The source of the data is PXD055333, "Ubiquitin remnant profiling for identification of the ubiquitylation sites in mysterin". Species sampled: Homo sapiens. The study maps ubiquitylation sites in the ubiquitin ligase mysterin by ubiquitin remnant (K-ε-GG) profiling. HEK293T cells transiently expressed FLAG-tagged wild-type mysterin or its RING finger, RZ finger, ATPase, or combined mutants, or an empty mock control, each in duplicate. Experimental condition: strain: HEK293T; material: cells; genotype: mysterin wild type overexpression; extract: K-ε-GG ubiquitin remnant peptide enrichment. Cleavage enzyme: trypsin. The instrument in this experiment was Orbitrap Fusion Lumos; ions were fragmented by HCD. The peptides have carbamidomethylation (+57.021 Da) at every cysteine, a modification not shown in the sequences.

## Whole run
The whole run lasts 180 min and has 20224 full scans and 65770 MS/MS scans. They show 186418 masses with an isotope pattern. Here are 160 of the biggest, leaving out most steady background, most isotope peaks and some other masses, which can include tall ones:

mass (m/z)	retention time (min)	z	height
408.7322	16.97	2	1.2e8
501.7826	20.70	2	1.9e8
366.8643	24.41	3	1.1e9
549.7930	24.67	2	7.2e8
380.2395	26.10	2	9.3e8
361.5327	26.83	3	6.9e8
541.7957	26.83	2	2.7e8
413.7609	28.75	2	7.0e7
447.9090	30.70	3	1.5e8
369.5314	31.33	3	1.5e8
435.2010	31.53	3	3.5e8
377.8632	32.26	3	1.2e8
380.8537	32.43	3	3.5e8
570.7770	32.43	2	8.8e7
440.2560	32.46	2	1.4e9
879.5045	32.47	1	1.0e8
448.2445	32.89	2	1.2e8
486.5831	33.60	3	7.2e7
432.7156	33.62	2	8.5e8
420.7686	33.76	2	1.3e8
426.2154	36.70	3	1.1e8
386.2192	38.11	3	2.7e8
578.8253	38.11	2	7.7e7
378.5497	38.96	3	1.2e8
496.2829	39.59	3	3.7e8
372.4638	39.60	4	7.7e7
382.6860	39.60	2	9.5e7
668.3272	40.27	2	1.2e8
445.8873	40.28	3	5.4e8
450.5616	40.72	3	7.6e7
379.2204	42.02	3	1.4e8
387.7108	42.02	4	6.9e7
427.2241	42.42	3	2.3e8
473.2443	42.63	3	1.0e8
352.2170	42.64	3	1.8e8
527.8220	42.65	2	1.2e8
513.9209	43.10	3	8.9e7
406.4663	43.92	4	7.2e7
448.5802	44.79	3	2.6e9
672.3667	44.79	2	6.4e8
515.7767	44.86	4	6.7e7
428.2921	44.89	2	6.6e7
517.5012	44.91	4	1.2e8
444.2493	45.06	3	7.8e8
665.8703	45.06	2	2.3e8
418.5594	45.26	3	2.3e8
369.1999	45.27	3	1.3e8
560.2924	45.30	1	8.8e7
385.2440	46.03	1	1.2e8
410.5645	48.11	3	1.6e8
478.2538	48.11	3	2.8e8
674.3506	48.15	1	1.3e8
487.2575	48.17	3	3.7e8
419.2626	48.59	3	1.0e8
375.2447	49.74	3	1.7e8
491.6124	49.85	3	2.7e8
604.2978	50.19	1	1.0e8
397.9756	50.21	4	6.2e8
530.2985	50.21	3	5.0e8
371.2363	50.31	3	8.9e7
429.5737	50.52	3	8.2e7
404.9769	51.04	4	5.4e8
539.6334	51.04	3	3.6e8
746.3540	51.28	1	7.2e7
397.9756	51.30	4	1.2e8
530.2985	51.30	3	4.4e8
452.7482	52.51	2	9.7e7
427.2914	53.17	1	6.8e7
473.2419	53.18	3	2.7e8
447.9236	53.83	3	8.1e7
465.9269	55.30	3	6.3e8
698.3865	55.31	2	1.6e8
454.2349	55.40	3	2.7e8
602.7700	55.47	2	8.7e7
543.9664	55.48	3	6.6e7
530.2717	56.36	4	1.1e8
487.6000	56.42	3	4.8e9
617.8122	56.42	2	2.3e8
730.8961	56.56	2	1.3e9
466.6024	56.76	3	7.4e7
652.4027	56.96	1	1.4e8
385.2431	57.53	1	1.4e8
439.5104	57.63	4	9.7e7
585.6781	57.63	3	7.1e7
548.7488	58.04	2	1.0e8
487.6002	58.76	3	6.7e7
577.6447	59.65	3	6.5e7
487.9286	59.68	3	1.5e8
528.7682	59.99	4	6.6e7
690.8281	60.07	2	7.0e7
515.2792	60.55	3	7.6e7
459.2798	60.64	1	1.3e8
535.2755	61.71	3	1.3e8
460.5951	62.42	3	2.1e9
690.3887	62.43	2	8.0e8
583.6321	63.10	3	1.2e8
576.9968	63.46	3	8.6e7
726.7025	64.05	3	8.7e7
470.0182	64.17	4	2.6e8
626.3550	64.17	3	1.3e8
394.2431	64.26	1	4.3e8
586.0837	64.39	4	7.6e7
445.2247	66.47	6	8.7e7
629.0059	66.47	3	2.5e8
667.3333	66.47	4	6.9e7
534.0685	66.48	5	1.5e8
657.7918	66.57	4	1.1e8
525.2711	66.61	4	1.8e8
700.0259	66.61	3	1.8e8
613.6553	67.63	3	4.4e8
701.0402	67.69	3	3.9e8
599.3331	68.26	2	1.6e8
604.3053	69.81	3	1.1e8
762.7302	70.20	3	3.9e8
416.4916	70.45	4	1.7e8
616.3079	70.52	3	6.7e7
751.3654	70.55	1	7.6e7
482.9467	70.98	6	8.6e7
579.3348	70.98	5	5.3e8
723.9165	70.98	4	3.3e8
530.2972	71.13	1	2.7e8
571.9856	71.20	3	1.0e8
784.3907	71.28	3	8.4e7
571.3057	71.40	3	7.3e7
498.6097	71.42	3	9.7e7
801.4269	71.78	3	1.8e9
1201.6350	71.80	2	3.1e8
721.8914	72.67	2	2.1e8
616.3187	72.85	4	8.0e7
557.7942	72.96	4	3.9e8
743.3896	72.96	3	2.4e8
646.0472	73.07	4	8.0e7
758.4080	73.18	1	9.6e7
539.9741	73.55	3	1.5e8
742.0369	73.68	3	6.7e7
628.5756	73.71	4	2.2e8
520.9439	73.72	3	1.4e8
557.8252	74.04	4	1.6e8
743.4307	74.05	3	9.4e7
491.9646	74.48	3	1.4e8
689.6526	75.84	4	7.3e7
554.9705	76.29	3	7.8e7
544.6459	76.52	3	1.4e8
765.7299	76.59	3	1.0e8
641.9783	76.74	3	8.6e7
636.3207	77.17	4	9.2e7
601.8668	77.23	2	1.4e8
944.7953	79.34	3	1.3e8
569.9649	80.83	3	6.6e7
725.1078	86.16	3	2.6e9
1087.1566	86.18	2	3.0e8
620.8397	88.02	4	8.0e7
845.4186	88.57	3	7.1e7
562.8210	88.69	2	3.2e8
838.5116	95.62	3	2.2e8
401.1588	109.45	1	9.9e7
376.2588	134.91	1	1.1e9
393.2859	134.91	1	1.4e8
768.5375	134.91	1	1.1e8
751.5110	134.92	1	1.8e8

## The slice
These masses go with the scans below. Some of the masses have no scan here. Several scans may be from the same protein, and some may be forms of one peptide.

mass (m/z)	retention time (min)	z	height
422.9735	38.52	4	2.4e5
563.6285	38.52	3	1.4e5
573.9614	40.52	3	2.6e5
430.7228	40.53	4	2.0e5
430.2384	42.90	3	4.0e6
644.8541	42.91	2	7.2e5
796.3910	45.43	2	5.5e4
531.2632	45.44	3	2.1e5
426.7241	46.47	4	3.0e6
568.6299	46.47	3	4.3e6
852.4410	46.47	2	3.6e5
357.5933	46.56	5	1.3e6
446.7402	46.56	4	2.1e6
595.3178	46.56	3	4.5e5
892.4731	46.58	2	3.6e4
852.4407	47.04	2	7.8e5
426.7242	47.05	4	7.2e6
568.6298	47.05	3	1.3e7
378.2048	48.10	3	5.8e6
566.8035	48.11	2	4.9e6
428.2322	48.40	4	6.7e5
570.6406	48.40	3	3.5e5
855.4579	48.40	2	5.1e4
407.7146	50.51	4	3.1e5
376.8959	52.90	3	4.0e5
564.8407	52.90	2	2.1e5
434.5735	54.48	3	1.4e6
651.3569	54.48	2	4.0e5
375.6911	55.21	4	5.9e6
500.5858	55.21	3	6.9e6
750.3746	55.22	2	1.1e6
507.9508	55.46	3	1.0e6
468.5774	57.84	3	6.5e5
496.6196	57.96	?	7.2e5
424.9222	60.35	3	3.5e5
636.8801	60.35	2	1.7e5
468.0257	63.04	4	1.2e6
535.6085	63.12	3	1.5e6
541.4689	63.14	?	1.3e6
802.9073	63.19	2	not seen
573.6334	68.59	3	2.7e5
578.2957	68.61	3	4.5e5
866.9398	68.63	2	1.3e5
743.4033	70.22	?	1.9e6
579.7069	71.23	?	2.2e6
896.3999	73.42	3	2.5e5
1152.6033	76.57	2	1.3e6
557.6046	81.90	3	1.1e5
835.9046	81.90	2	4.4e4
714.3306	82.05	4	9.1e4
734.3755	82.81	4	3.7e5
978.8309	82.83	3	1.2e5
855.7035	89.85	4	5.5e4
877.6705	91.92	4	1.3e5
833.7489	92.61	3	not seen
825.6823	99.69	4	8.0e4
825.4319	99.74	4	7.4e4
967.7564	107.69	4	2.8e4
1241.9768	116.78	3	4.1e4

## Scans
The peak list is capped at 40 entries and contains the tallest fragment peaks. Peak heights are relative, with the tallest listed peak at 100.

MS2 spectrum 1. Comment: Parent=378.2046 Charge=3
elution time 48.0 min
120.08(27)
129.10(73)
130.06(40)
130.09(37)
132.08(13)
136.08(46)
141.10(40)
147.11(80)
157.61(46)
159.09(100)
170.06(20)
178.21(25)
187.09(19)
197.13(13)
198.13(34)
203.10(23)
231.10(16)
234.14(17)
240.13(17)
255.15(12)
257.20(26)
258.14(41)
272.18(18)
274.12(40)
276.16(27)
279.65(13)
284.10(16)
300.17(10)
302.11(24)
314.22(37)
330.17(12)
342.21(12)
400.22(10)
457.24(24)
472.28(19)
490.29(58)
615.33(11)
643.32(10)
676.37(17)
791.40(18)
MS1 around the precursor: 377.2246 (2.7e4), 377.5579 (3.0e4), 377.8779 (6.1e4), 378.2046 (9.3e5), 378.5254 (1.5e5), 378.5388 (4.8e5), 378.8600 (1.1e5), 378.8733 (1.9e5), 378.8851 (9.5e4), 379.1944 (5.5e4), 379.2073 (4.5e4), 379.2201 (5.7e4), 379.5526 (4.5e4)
Candidates, best first:
1. K(+114.04)VDWLTEK: very strong, 99%
Peak identities:
159.09,imm W
147.11,y1
129.10,y1-H2O
490.29,y4
258.14,y2-H2O
274.12,int(DW-CO)
130.09,y1-NH3
314.22,a2
276.16,y2
302.11,int(DW)
457.24,b3
203.10,int(TE-CO)
472.28,y4-H2O
791.40,y6
272.18,int(WL-CO)
676.37,y5
231.10,int(TE)
330.17,y5-NH3^2
342.21,b2
615.33,a4
300.17,int(WL)
643.32,b4

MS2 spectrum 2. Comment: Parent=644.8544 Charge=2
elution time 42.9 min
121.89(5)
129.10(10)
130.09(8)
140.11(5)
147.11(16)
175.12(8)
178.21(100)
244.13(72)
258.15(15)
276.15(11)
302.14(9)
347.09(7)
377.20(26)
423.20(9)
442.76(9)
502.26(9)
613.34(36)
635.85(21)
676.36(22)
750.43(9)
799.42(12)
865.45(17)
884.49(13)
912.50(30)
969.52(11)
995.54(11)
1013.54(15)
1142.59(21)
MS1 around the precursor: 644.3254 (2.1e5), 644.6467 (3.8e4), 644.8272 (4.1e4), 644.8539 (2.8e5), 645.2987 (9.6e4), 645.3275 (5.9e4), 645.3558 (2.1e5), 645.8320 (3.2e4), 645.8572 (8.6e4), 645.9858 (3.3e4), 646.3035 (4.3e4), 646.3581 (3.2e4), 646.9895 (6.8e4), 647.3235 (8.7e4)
Against scan 1, this peptide measures about 156.10 Da heavier. Shared peaks include that scan's y1, y2 and y5. Shifted by that mass: that scan's b3 to 613.34 (b4 here), b4 to 799.42 (b5 here).
Candidates, best first:
1. RK(+114.04)VDWLTEK: very strong, 99%
Peak identities:
613.34,b4
912.50,b6
377.20,y3
676.36,y5
635.85,precursor-H2O^2
1142.59,b8
147.11,y1
258.15,y2-H2O
799.42,b5
276.15,y2
995.54,b7-H2O
129.10,y1-H2O
130.09,y1-NH3

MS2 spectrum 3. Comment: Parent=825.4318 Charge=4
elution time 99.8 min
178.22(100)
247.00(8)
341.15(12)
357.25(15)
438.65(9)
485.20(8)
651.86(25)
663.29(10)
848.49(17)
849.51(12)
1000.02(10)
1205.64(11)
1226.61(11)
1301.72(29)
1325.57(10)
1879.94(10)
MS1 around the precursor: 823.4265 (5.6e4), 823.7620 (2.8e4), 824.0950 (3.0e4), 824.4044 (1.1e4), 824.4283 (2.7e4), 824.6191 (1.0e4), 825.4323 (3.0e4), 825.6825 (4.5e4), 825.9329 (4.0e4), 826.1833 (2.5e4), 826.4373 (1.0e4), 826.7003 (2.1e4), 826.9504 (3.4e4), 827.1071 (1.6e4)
Candidates, best first:
1. ESK(+114.04)ISSLMHVPPSLFTEPNEISQYLPIK: weak, 60%
2. none of these: weak, 40%
Peak identities:
1301.72,y11
848.49,y7
357.25,y3
341.15,int(EPN)
1226.61,b10

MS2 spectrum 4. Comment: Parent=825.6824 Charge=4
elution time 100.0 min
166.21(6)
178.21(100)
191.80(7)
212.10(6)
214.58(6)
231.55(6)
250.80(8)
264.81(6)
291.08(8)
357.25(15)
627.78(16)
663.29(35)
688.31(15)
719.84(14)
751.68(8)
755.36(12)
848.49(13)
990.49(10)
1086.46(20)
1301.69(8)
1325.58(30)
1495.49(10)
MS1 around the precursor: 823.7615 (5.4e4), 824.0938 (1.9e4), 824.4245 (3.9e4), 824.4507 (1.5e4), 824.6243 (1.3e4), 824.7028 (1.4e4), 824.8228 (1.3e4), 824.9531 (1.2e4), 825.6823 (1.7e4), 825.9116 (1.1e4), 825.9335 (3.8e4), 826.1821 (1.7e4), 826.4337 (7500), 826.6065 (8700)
Candidates, best first:
1. ESK(+114.04)ISSLMHVPPSLFTEPNEISQYLPIK via the M+1 peak: weak, 60%
2. none of these: weak, 40%
Peak identities:
357.25,y3
848.49,y7
990.49,b8
1301.69,y11

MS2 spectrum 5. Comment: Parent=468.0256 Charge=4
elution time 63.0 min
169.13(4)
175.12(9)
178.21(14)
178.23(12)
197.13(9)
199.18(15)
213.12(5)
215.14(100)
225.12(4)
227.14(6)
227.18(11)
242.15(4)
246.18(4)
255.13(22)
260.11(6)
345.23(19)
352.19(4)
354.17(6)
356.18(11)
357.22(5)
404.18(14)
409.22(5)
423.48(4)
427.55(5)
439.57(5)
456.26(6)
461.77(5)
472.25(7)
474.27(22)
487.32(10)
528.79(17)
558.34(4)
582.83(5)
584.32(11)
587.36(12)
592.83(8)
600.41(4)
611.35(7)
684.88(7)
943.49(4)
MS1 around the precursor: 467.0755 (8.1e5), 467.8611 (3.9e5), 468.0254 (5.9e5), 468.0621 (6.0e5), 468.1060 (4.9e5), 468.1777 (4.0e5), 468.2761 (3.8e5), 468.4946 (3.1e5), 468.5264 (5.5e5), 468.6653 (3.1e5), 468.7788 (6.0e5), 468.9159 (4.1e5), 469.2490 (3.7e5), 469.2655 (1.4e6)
Candidates, best first:
1. ILVK(+114.04)K(+114.04)EELTLEGIR: very weak, 35%
2. none of these: moderate, 65%
Peak identities:
474.27,y4
345.23,y3
199.18,a2
587.36,y5
227.18,b2
175.12,y1
456.26,y4-H2O
582.83,b8-NH3^2
461.77,b6-NH3^2

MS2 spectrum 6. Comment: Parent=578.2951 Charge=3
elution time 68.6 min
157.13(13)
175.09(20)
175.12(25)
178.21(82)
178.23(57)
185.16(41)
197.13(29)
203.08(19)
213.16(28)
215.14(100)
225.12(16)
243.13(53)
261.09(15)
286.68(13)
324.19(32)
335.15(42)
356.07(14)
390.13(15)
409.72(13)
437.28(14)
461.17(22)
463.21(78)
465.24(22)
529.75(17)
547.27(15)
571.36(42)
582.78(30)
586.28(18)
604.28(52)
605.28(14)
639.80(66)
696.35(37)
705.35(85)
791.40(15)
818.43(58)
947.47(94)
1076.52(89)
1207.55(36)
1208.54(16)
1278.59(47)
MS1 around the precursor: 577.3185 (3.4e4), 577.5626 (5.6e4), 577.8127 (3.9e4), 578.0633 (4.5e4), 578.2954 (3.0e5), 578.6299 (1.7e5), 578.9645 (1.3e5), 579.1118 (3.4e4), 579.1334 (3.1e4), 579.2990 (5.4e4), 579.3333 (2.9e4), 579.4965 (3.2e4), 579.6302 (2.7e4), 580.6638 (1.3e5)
Candidates, best first:
1. ELVIAMEELK(+114.04)QCR: very strong, 99%
Peak identities:
215.14,a2
947.47,y6
1076.52,y7
705.35,y4
463.21,y3
639.80,y9^2
818.43,y5
243.13,b2
604.28,y8^2
1278.59,y9
335.15,y2
185.16,int(LV-CO)
696.35,y10^2
1207.55,y8
324.19,b3-H2O
213.16,int(LV)
175.12,y1
461.17,int(AMEE)
465.24,y6-H2O^2
175.09,int(AM-CO)
203.08,int(AM)
529.75,y7-H2O^2
225.12,b2-H2O
390.13,int(MEE)
261.09,int(ME)
437.28,b4-H2O
409.72,y5^2

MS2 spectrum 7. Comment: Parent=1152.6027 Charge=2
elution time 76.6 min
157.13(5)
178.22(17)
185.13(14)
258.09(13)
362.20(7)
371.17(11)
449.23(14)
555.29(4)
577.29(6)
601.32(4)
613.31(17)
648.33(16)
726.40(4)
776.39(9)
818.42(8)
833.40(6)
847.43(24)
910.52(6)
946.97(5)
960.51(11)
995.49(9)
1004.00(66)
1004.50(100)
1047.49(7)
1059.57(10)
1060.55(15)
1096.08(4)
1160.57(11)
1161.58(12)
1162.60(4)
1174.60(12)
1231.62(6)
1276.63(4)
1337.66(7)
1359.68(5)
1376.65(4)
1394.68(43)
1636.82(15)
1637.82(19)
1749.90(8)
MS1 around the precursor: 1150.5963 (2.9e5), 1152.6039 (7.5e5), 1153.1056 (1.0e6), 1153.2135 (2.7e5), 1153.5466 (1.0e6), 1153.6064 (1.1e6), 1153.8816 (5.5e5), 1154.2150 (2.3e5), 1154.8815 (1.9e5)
Candidates, best first:
1. AILPCIK(+114.04)GYDVIAQAQSGTGK: weak, 50%
2. AIIPCIK(+114.04)GYDVIAQAQSGTGK: weak, 50%
I/L variants: identical fragment masses.
Peak identities for the first candidate:
1004.50,y18^2 iso1
1004.00,y18^2
1394.68,y14
847.43,y9
1637.82,y15 iso1
613.31,int(PCIK(+114.04))
648.33,y7
1060.55,y19^2
1636.82,y15
449.23,y5
185.13,b2
258.09,int(PC)
1174.60,y12
371.17,int(LPC)
960.51,y10
1059.57,y11
776.39,y8
995.49,y18-NH3^2
1749.90,y16
362.20,y4
1337.66,y13
577.29,y6
833.40,int(PCIK(+114.04)GY)
910.52,b7
157.13,a2
555.29,b5

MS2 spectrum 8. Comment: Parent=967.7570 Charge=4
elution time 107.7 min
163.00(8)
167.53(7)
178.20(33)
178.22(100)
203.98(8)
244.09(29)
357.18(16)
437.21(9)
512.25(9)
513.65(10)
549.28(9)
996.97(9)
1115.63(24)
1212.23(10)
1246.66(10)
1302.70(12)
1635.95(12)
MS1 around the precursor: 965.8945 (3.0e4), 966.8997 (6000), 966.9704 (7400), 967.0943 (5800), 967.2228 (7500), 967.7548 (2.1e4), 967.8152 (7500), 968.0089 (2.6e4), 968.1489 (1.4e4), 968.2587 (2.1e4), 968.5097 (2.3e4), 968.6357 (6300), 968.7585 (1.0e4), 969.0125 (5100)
Candidates, best first:
1. DQIYDIFQK(+114.04)LNSNTQVVLLSATM(+15.99)PSDVLEVTKK: weak, 55%
2. none of these: weak, 45%
Peak identities:
244.09,b2
1115.63,y10
357.18,b3

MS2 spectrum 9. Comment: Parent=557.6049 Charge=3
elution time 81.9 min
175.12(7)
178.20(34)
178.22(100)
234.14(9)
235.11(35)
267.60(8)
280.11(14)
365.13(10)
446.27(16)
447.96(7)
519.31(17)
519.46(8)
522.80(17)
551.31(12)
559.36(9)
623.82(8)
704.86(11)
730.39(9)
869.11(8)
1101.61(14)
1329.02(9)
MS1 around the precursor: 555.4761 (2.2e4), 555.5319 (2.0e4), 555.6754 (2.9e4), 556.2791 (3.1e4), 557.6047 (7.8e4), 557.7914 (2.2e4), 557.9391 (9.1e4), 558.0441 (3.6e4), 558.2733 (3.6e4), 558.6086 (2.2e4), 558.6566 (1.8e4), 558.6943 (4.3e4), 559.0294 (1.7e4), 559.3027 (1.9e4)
Candidates, best first:
1. DFCFGPWK(+114.04)LTASK: strong, 90%
Peak identities:
235.11,a2
519.31,y5
522.80,y8^2
1101.61,y9
551.31,y9^2
704.86,y11^2
365.13,int(CFG)
234.14,y2

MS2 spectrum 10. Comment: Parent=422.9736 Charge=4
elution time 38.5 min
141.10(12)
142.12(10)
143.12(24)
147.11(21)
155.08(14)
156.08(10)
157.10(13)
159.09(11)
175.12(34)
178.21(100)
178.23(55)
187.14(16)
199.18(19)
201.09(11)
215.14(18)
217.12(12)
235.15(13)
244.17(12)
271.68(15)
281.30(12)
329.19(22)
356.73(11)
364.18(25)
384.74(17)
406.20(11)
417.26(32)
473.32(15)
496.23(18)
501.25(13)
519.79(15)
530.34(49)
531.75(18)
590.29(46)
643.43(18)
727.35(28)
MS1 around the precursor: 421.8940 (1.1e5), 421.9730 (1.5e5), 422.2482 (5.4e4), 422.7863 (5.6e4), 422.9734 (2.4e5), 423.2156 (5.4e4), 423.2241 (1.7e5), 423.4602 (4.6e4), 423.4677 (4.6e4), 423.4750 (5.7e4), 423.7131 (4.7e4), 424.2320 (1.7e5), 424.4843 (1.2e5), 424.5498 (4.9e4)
Candidates, best first:
1. LTK(+114.04)AVATYHANTER: strong, 90%
Peak identities:
590.29,y5
175.12,y1
727.35,y6
364.18,y6^2
215.14,b2
531.75,y9^2
496.23,y8^2
187.14,a2
501.25,y4-H2O

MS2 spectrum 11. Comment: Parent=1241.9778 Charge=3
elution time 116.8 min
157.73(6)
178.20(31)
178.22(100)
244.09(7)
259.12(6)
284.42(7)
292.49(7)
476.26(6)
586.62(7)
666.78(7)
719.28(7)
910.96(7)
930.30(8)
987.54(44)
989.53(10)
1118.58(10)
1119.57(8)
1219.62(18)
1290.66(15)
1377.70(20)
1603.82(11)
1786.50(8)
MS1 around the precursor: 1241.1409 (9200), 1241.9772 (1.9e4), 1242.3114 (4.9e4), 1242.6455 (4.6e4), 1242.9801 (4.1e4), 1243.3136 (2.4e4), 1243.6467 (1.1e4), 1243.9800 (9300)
Candidates, best first:
1. DQIYDIFQK(+114.04)LNSNTQVVLLSATMPSDVLEVTK: weak, 60%
2. none of these: weak, 40%
Peak identities:
987.54,y9
1377.70,y13
1219.62,y11
1290.66,y12
1118.58,y10
244.09,b2

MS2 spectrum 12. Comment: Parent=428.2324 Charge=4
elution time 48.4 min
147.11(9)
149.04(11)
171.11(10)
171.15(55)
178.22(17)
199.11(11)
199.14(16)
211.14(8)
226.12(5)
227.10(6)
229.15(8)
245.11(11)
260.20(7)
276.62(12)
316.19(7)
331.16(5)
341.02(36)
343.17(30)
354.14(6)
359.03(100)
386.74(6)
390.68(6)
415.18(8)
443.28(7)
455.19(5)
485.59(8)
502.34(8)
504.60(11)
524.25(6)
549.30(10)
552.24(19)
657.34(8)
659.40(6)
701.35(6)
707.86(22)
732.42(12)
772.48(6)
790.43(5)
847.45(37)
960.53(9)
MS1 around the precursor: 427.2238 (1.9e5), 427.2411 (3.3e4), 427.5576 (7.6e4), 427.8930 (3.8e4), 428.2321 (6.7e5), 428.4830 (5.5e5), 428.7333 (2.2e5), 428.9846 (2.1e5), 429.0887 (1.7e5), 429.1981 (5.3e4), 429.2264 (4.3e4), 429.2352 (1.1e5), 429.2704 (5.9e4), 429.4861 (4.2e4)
Candidates, best first:
1. VVPTTDHIDTEK(+114.04)LK: very strong, 99%
Peak identities:
171.15,a2
847.45,y6
707.86,y11^2
552.24,int(PTTDH)
199.14,b2
732.42,y5
504.60,y12^3
549.30,y8^2
147.11,y1
960.53,y7
415.18,int(PTTD)
657.34,y10^2
502.34,y3
260.20,y2
354.14,int(TDH)
455.19,int(TTDH)

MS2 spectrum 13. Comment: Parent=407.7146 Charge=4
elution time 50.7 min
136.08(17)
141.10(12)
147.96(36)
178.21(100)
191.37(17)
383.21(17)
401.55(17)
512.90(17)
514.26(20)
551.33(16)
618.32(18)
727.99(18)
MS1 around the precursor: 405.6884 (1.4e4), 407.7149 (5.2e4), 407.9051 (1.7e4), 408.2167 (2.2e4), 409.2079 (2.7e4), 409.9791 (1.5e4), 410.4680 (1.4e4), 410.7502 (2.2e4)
Candidates, best first:
1. KVDWLTEK(+114.04)MHAR: very weak, 30%
2. K(+114.04)VDWLTEKMHAR: very weak, 30%
3. none of these: weak, 40%
The site of the modification is ambiguous.
Peak identities for the first candidate:
514.26,y4
383.21,y3

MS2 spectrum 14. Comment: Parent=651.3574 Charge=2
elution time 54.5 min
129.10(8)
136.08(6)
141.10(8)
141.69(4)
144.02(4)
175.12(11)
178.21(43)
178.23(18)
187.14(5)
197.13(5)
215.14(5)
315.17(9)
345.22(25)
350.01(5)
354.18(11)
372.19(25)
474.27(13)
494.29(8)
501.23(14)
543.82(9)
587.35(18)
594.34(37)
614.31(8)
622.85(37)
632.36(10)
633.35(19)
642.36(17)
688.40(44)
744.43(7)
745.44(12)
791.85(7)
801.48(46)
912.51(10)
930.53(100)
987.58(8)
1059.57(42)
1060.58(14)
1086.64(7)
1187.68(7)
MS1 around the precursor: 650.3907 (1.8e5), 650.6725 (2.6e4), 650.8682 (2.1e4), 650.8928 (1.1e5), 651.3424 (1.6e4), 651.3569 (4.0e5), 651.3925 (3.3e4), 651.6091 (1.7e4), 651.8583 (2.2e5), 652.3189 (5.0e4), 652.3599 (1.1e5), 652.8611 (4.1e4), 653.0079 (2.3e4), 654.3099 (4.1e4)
Candidates, best first:
1. K(+114.04)EELTLEGIR: very strong, 99%
Peak identities:
930.53,y8
801.48,y7
688.40,y6
1059.57,y9
372.19,b2
345.22,y3
587.35,y5
642.36,precursor-H2O^2
501.23,b3
474.27,y4
354.18,b2-H2O
175.12,y1
912.51,y8-H2O
614.31,b4

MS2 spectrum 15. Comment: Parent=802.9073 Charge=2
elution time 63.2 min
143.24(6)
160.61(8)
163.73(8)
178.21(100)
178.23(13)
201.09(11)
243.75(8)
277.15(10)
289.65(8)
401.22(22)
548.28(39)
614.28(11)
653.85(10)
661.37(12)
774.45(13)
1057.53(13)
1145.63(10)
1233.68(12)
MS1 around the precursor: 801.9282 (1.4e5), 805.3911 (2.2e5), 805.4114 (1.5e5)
Candidates, best first:
1. EAVCEK(+114.04)LIFPER: very strong, 99%
Peak identities:
548.28,y4
401.22,y3
1057.53,b8
774.45,y6
661.37,y5
201.09,b2
1145.63,y8

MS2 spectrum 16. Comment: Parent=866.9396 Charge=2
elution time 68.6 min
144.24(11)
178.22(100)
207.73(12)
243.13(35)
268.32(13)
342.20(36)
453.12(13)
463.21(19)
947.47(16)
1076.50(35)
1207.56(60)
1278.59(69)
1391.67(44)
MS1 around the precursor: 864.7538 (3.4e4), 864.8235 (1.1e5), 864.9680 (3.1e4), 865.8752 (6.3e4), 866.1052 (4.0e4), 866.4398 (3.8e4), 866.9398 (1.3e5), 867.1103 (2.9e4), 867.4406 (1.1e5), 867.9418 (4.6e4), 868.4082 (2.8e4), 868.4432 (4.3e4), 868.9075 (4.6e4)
Same neutral mass as scan 6, at another charge and at about the same time. Shared peaks include scan 6's b2, y3, y6, y7, y8 and y9.
Candidates, best first:
1. ELVIAMEELK(+114.04)QCR: very strong, 99%
Peak identities:
1278.59,y9
1207.56,y8
1391.67,y10
342.20,b3
1076.50,y7
243.13,b2
463.21,y3
947.47,y6

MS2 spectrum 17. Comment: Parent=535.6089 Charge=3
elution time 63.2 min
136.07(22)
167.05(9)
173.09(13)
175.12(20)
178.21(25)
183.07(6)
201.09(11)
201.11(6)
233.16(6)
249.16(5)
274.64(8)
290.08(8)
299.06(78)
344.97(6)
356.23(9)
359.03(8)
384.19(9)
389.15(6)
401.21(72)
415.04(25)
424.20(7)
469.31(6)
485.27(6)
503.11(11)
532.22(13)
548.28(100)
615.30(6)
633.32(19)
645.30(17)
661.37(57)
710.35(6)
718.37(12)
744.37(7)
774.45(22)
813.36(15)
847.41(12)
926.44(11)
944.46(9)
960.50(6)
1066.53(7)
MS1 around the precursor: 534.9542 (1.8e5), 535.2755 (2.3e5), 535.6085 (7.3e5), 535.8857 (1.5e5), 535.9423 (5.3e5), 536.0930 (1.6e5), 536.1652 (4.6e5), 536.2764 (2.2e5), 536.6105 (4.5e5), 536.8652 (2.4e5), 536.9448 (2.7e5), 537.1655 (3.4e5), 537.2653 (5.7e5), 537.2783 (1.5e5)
Same neutral mass as scan 15, in a different charge state and at about the same time. The peaks in common include that scan's b2, y3, y4, y5 and y6.
Candidates, best first:
1. EAVCEK(+114.04)LIFPER: very strong, 99%
Peak identities:
548.28,y4
401.21,y3
661.37,y5
774.45,y6
175.12,y1
645.30,int(CEK(+114.04)L)
813.36,b6-H2O
173.09,a2
532.22,int(CEK(+114.04))
201.09,b2
926.44,b7-H2O
384.19,y3-NH3
356.23,int(K(+114.04)L)
944.46,b7
274.64,y4^2
290.08,int(CE)
201.11,y3^2
469.31,int(K(+114.04)LI)
485.27,int(EK(+114.04)L)
389.15,int(VCE)
183.07,b2-H2O

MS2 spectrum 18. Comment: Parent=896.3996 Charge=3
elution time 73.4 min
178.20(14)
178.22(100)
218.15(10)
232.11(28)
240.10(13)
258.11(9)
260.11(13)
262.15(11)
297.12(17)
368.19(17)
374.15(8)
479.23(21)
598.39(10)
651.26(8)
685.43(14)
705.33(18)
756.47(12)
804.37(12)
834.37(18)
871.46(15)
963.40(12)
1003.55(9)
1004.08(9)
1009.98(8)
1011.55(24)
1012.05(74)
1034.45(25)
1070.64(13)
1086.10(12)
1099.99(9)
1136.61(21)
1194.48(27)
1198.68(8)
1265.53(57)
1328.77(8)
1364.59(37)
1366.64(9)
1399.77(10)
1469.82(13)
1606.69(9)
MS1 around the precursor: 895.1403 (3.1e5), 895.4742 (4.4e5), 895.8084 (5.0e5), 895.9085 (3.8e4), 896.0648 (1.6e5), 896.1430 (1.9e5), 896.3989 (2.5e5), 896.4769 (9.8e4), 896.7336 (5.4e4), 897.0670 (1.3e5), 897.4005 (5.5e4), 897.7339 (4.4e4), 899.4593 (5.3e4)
Candidates, best first:
1. CVNNYQGMLK(+114.04)VACAEEWQESR via the M+1 peak: very strong, 99%
Peak identities:
1265.53,y10
1364.59,y11
232.11,a2
1194.48,y9
1034.45,y8
834.37,y6
705.33,y5
260.11,b2
963.40,y7
262.15,y2
1099.99,y17^2
374.15,b3
651.26,b5

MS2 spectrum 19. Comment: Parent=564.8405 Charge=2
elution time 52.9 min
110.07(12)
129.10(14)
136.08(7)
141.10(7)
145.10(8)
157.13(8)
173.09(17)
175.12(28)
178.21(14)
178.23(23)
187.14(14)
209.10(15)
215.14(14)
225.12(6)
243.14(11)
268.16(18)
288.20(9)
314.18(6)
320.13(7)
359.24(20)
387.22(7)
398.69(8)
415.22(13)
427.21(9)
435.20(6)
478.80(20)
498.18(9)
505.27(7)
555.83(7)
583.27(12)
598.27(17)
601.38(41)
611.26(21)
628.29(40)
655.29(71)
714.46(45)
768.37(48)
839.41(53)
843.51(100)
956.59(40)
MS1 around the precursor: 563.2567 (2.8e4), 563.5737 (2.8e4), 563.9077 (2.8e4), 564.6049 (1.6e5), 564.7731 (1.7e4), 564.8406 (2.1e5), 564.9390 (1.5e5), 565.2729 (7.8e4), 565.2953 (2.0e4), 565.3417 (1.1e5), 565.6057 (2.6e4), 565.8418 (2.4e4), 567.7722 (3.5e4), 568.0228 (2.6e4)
Candidates, best first:
1. ATIELK(+114.04)ALR: very strong, 99%
Peak identities:
843.51,y6
714.46,y5
601.38,y4
956.59,y7
175.12,y1
359.24,y3
478.80,y7^2
268.16,b3-H2O
173.09,b2
187.14,int(TI-CO)
215.14,int(TI)
415.22,b4
243.14,int(IE)
288.20,y2
145.10,a2
555.83,precursor-H2O^2
387.22,a4
314.18,int(K(+114.04)A)
225.12,int(IE-H2O)

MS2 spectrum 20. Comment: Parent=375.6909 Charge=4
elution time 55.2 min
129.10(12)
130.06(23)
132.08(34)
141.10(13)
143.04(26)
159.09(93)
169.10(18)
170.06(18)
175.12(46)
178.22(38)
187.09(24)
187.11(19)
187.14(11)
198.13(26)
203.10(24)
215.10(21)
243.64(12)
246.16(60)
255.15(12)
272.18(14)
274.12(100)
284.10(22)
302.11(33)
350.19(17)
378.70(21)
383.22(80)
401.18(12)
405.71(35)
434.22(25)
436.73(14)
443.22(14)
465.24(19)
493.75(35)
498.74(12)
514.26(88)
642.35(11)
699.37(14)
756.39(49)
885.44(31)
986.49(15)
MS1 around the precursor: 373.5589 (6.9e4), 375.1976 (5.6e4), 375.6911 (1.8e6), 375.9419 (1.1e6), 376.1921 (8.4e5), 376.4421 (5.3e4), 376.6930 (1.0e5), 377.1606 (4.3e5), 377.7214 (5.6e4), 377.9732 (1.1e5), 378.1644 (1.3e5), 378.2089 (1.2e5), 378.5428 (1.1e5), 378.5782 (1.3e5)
Candidates, best first:
1. VDWLTEK(+114.04)MHAR: very strong, 99%
Peak identities:
274.12,int(DW-CO)
159.09,imm W
383.22,y3
246.16,y2
756.39,y5
175.12,y1
493.75,b7^2
302.11,int(DW)
885.44,y6
434.22,y6-H2O^2
215.10,b2
378.70,y5^2
187.11,a2
986.49,b7
443.22,y6^2
401.18,b3

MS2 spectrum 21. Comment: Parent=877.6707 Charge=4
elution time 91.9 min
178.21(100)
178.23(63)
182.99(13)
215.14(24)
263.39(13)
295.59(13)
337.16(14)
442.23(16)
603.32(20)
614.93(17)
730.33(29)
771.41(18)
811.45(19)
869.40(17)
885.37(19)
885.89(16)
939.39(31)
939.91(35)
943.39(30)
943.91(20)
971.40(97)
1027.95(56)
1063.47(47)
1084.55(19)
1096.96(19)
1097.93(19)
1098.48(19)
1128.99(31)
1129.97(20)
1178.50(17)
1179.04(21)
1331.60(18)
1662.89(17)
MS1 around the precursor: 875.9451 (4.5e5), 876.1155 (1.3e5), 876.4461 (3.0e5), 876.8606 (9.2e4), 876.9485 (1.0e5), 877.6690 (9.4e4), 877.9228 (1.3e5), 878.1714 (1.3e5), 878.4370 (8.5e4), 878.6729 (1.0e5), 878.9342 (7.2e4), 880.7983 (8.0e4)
Candidates, best first:
1. ELAQQIQK(+114.04)VVMALGDYM(+15.99)GASCHACIGGTNVR: strong, 90%
Peak identities:
971.40,y18^2
1027.95,y19^2
1063.47,y20^2
1128.99,y21^2
730.33,y14^2
215.14,a2
603.32,y6
885.37,y16^2
1084.55,y10
811.45,b7
1331.60,y12
1178.50,y22^2
442.23,b4

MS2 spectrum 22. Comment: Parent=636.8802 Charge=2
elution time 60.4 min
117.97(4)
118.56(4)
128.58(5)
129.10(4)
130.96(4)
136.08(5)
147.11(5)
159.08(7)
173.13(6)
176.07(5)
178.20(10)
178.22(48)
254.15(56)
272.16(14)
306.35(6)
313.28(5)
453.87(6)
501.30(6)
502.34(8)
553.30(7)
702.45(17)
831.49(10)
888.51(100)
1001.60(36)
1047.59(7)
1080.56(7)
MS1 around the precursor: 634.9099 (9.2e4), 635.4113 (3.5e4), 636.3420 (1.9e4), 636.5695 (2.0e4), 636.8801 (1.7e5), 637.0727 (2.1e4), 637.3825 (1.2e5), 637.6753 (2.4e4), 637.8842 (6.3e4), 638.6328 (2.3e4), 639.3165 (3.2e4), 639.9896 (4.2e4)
Candidates, best first:
1. GTLLGESLK(+114.04)LK: very strong, 98%
Peak identities:
888.51,y7
254.15,b3-H2O
1001.60,y8
702.45,y5
272.16,b3
831.49,y6
502.34,y3
159.08,b2
553.30,b6-H2O
501.30,y8^2
147.11,y1
129.10,y1-H2O

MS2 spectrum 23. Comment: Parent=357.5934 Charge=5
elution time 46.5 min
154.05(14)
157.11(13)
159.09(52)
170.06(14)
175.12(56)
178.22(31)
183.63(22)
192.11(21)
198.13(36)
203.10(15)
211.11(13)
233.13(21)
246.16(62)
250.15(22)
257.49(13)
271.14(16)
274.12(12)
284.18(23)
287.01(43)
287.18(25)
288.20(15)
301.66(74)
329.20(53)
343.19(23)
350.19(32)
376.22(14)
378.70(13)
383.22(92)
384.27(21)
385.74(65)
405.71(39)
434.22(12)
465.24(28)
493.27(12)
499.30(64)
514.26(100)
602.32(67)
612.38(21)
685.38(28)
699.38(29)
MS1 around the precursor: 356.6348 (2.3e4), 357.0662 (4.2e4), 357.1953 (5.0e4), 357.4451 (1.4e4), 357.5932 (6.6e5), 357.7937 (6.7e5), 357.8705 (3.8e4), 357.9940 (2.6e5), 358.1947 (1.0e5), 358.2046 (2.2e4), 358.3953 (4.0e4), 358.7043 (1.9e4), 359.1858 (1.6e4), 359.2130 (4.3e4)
Against scan 20, the neutral mass is about 284.20 Da heavier. The peaks in common include that scan's y1, y2, y3 and y5^2. Shifted by that mass: scan 20's b2 to 499.30 (b4 here), b3 to 685.38 (b5 here).
Candidates, best first:
1. RKVDWLTEK(+114.04)MHAR: very strong, 99%
Peak identities:
514.26,y4
383.22,y3
499.30,b4
246.16,y2
175.12,y1
159.09,imm W
685.38,b5
343.19,b5^2
183.63,b3-H2O^2
250.15,b4^2
192.11,y3^2
384.27,b3
157.11,y1-H2O
378.70,y5^2
434.22,y6-H2O^2

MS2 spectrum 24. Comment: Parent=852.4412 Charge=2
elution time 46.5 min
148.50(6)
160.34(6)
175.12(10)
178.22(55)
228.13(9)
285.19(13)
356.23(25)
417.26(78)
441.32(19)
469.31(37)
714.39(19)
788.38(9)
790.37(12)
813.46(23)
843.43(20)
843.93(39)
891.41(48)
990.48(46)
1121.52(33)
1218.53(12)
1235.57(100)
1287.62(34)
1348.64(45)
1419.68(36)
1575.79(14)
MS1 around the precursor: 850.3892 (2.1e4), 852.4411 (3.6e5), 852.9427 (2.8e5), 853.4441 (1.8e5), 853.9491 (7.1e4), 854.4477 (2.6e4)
Candidates, best first:
1. KGVAINMVTEEDK(+114.04)R: very strong, 99%
Peak identities:
1235.57,y9
417.26,y2
891.41,y6
990.48,y7
1348.64,y10
843.93,precursor-NH3^2
469.31,b5
1419.68,y11
1287.62,b12
1121.52,y8
356.23,b4
813.46,b8
843.43,precursor-H2O^2
714.39,b7
441.32,a5
1575.79,y13
285.19,b3
1218.53,y9-NH3
790.37,y5
175.12,y1
228.13,int(IN)
788.38,y13^2

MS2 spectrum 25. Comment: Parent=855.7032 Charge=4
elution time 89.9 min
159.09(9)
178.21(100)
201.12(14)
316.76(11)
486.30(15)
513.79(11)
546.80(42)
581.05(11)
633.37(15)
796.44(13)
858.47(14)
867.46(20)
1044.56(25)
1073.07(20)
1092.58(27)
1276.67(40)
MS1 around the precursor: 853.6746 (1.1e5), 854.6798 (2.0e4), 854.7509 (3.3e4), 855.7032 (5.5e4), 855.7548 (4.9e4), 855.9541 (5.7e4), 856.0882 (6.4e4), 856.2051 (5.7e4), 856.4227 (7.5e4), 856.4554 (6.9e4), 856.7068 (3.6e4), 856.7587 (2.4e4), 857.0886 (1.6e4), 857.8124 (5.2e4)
Candidates, best first:
1. DIVHKPGPIVLTVAK(+114.04)CWDPSPQAYFTLPR: very weak, 30%
2. DIVHK(+114.04)PGPIVLTVAKCWDPSPQAYFTLPR: very weak, 25%
3. none of these: weak, 45%
The site of the modification is ambiguous.
Peak identities for the first candidate:
546.80,y9^2
1276.67,y11
1092.58,y9
867.46,y7
486.30,y4
633.37,y5
201.12,a2
796.44,y6
159.09,imm W

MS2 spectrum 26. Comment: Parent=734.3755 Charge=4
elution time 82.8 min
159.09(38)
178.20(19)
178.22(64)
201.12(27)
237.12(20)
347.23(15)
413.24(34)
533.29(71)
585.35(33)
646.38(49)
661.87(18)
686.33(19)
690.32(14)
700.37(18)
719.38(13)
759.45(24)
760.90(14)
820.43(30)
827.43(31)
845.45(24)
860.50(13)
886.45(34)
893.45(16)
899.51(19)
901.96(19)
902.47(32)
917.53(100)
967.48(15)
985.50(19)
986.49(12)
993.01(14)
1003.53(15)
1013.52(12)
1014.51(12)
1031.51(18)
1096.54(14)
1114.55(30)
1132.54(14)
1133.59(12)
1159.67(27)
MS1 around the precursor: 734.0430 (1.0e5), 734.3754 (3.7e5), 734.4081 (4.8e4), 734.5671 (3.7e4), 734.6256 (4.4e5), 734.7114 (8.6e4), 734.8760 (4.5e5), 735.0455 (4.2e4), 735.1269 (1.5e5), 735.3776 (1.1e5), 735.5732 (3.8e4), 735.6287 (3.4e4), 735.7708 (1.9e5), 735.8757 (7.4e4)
Candidates, best first:
1. EVIKPYDWTYTTDYK(+114.04)GTLLGESLK: very strong, 99%
Peak identities:
917.53,y9
533.29,y5
646.38,y6
159.09,imm W
413.24,int(LLGE)
902.47,y15^2 iso1
827.43,b7-H2O
1114.55,b9-H2O
820.43,y14^2
201.12,a2
1159.67,y10
759.45,y7
845.45,b7
901.96,y15^2
1031.51,b8
661.87,y11^2
893.45,y15-NH3^2
1003.53,a8
347.23,y3
760.90,y13-H2O^2
719.38,y12^2
860.50,y8
1014.51,b8-H2O iso1
1013.52,b8-H2O

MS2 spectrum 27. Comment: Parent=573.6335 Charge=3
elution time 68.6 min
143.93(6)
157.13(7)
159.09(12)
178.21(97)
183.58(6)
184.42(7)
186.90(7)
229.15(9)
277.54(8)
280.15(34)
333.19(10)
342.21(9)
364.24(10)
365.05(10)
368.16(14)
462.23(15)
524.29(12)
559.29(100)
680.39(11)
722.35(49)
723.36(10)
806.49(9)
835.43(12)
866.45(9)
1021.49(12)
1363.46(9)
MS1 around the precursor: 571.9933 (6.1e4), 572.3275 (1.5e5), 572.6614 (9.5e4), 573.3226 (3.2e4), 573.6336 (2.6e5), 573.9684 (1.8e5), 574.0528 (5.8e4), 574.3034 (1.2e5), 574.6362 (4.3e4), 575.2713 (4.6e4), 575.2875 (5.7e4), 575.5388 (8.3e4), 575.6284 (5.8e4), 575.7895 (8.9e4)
Candidates, best first:
1. ENLK(+114.04)VWIYPEGTR: strong, 90%
Peak identities:
559.29,y5
722.35,y6
280.15,y5^2
462.23,y4
835.43,y7
159.09,imm W
333.19,y3
866.45,b6-H2O
342.21,int(K(+114.04)V)

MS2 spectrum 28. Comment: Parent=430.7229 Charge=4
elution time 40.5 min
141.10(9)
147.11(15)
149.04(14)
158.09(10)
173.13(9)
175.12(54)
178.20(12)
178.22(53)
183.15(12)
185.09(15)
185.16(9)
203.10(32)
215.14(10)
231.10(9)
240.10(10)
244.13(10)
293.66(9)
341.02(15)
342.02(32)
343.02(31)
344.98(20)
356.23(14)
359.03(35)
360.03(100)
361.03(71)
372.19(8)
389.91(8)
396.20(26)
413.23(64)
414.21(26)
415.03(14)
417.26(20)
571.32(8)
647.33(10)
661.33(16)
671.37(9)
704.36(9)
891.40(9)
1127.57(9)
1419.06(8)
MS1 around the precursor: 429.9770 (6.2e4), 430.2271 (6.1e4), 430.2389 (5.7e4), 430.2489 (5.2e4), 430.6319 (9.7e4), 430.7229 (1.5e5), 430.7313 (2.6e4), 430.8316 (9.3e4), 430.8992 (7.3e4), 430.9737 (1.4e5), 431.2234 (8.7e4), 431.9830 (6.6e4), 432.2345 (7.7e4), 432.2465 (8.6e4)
Against scan 24, this peptide measures about 15.99 Da heavier. Recurring here: scan 24's b4, y1 and y2.
Candidates, best first:
1. KGVAINM(+15.99)VTEEDK(+114.04)R: strong, 90%
Peak identities:
175.12,y1
417.26,y2
661.33,y4
356.23,b4
158.09,y1-NH3

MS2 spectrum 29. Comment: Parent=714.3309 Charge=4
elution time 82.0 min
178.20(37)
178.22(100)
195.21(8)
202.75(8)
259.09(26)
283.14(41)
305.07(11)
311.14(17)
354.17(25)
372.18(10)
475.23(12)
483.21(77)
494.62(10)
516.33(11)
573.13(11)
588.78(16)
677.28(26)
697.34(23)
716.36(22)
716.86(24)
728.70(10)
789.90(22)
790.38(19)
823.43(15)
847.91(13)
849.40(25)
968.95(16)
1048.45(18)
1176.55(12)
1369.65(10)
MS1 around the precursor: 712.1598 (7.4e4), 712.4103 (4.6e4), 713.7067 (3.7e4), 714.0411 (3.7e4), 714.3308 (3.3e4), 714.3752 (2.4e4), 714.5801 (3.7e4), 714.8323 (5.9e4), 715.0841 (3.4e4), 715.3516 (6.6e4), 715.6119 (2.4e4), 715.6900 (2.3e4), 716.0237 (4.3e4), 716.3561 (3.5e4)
Candidates, best first:
1. YFFK(+114.04)SMDQDFGVVKEEISDDNAR: strong, 90%
Peak identities:
283.14,a2
677.28,y6
354.17,int(EEI-H2O)
716.86,y13^2 iso1
716.36,y13^2
789.90,y14^2
790.38,y7
1048.45,y9
311.14,b2
588.78,y10^2
968.95,y17^2
475.23,y4
1176.55,y10
372.18,int(EEI)

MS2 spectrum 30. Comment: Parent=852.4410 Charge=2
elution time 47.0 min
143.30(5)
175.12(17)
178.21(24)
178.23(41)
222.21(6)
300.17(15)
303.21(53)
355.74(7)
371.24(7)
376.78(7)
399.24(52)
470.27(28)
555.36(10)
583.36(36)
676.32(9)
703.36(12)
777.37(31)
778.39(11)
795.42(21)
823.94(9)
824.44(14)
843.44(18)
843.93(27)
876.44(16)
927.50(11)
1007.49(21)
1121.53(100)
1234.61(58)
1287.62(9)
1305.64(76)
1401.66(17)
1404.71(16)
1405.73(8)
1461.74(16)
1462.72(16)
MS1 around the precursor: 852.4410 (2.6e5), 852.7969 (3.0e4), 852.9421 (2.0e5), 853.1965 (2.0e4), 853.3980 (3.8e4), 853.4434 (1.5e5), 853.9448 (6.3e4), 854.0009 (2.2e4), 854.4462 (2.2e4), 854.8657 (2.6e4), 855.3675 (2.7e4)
Candidates, best first:
1. K(+114.04)GVAINMVTEEDKR: very strong, 99%
Peak identities:
1121.53,y9
1305.64,y11
1234.61,y10
303.21,y2
399.24,b3
583.36,b5
777.37,y6
470.27,b4
843.93,precursor-NH3^2
1007.49,y8
843.44,precursor-H2O^2
1401.66,b12
175.12,y1
1461.74,y13
876.44,y7
1404.71,y12
300.17,b2
927.50,b8
555.36,a5
1287.62,y11-H2O
676.32,y5
371.24,a3

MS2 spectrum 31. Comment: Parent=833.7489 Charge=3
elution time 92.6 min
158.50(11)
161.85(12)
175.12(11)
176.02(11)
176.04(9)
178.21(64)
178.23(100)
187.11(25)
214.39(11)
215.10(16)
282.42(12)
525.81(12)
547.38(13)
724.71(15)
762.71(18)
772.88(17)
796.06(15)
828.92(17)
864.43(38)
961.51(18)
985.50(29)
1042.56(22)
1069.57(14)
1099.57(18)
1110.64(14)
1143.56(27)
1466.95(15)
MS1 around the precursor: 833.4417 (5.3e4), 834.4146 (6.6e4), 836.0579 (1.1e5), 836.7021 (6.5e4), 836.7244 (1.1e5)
Candidates, best first:
1. DVSDLK(+114.04)ALANMHESLEWLASR: strong, 90%
Peak identities:
864.43,y15^2
985.50,y16^2
187.11,a2
961.51,y8
1099.57,y18^2
828.92,y14^2
215.10,b2
175.12,y1

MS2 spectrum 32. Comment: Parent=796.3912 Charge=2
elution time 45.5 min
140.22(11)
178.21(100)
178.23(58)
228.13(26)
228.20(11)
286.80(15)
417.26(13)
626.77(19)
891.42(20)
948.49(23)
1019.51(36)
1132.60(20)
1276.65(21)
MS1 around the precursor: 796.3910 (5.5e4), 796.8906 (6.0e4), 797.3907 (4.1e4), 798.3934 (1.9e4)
Candidates, best first:
1. GVAINM(+15.99)VTEEDK(+114.04)R: strong, 90%
Peak identities:
228.13,b3
891.42,y6
417.26,y2

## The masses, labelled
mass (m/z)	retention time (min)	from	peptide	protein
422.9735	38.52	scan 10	LTK(+114.04)AVATYHANTER	SMARCA4
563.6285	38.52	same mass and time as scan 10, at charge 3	LTK(+114.04)AVATYHANTER	SMARCA4
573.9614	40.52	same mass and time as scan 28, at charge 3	KGVAINM(+15.99)VTEEDK(+114.04)R	EIF4A1
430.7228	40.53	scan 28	KGVAINM(+15.99)VTEEDK(+114.04)R	EIF4A1
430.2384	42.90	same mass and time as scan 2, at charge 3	RK(+114.04)VDWLTEK	EIF4A1 (or a close relative)
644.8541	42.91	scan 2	RK(+114.04)VDWLTEK	EIF4A1 (or a close relative)
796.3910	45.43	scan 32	GVAINM(+15.99)VTEEDK(+114.04)R	EIF4A1
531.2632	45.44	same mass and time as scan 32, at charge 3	GVAINM(+15.99)VTEEDK(+114.04)R	EIF4A1
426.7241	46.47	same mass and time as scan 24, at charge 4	KGVAINMVTEEDK(+114.04)R	EIF4A1
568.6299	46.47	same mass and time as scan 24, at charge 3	KGVAINMVTEEDK(+114.04)R	EIF4A1
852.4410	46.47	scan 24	KGVAINMVTEEDK(+114.04)R	EIF4A1
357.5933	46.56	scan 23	RKVDWLTEK(+114.04)MHAR	EIF4A1 (or a close relative)
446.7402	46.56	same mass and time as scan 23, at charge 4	RKVDWLTEK(+114.04)MHAR	EIF4A1 (or a close relative)
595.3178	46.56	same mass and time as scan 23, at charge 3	RKVDWLTEK(+114.04)MHAR	EIF4A1 (or a close relative)
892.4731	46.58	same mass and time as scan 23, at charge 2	RKVDWLTEK(+114.04)MHAR	EIF4A1 (or a close relative)
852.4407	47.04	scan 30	K(+114.04)GVAINMVTEEDKR	EIF4A1
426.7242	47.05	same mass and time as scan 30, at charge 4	K(+114.04)GVAINMVTEEDKR	EIF4A1
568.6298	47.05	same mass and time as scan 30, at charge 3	K(+114.04)GVAINMVTEEDKR	EIF4A1
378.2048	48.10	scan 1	K(+114.04)VDWLTEK	EIF4A1 (or a close relative)
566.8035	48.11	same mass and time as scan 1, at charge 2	K(+114.04)VDWLTEK	EIF4A1 (or a close relative)
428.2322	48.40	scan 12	VVPTTDHIDTEK(+114.04)LK	TIPRL
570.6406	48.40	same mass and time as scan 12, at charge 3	VVPTTDHIDTEK(+114.04)LK	TIPRL
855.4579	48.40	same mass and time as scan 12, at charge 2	VVPTTDHIDTEK(+114.04)LK	TIPRL
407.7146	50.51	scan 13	KVDWLTEK(+114.04)MHAR (only a guess)	EIF4A1 (or a close relative), if the peptide is right
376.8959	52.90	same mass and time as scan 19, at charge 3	ATIELK(+114.04)ALR	SMARCA4
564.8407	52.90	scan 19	ATIELK(+114.04)ALR	SMARCA4
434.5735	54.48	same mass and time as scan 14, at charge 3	K(+114.04)EELTLEGIR	EIF4A1
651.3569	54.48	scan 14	K(+114.04)EELTLEGIR	EIF4A1
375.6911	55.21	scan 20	VDWLTEK(+114.04)MHAR	EIF4A1 (or a close relative)
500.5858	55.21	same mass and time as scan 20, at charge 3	VDWLTEK(+114.04)MHAR	EIF4A1 (or a close relative)
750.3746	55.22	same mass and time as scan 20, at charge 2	VDWLTEK(+114.04)MHAR	EIF4A1 (or a close relative)
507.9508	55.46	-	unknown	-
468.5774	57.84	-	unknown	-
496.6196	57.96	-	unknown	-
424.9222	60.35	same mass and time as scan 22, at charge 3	GTLLGESLK(+114.04)LK	TIPRL
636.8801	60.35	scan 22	GTLLGESLK(+114.04)LK	TIPRL
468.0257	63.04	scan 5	ILVK(+114.04)K(+114.04)EELTLEGIR (only a guess)	EIF4A1, if the peptide is right
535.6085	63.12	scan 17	EAVCEK(+114.04)LIFPER	TIPRL
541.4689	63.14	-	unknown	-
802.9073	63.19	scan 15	EAVCEK(+114.04)LIFPER	TIPRL
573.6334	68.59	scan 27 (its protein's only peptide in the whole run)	ENLK(+114.04)VWIYPEGTR	AGPAT2 (rests on one peptide)
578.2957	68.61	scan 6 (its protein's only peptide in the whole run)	ELVIAMEELK(+114.04)QCR	EXOC6B (rests on one peptide)
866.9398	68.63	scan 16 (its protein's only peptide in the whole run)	ELVIAMEELK(+114.04)QCR	EXOC6B (rests on one peptide)
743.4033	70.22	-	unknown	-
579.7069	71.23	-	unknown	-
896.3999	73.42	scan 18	CVNNYQGMLK(+114.04)VACAEEWQESR via the M+1 peak	TIPRL
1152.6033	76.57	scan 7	AILPCIK(+114.04)GYDVIAQAQSGTGK (I or L uncertain)	EIF4A1 (or a close relative)
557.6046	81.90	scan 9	DFCFGPWK(+114.04)LTASK	TIPRL
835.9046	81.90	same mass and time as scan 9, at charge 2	DFCFGPWK(+114.04)LTASK	TIPRL
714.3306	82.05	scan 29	YFFK(+114.04)SMDQDFGVVKEEISDDNAR	DVL2
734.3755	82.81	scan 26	EVIKPYDWTYTTDYK(+114.04)GTLLGESLK	TIPRL
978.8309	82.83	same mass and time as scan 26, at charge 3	EVIKPYDWTYTTDYK(+114.04)GTLLGESLK	TIPRL
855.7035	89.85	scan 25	DIVHKPGPIVLTVAK(+114.04)CWDPSPQAYFTLPR (only a guess)	DVL2, if the peptide is right
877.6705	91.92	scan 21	ELAQQIQK(+114.04)VVMALGDYM(+15.99)GASCHACIGGTNVR	EIF4A1
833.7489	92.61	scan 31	DVSDLK(+114.04)ALANMHESLEWLASR	EXOC4
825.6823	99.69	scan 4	ESK(+114.04)ISSLMHVPPSLFTEPNEISQYLPIK via the M+1 peak (uncertain)	TIPRL, if the peptide is right
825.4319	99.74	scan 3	ESK(+114.04)ISSLMHVPPSLFTEPNEISQYLPIK (uncertain)	TIPRL, if the peptide is right
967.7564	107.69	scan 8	DQIYDIFQK(+114.04)LNSNTQVVLLSATM(+15.99)PSDVLEVTKK (uncertain)	EIF4A1, if the peptide is right
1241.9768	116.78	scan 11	DQIYDIFQK(+114.04)LNSNTQVVLLSATMPSDVLEVTK (uncertain)	EIF4A1, if the peptide is right

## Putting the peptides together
- Scans 1, 2, 7, 14, 20, 21, 23, 24, 28, 30 and 32: 9 peptides of Eukaryotic initiation factor 4A-I (EIF4A1, P60842). These scans cover residues 62-82, 111-141, 238-247, 283-295 and 369-382 of its 406 residues. 5 of the peptides could also come from a close relative. Scans 5, 8, 11 and 13 may belong here too.
- Scans 9, 12, 15, 17, 18, 22 and 26: 6 peptides of TIP41-like protein (TIPRL, O75663). These scans cover residues 12-24, 75-95, 103-142 and 246-257 of its 272 residues. Scans 3 and 4 may belong here too.
- Scans 10 and 19: 2 peptides of SWI/SNF-related matrix-associated actin-dependent regulator of chromatin subfamily A member 4 (SMARCA4, P51532). These scans cover residues 400-408 and 500-513 of its 1647 residues.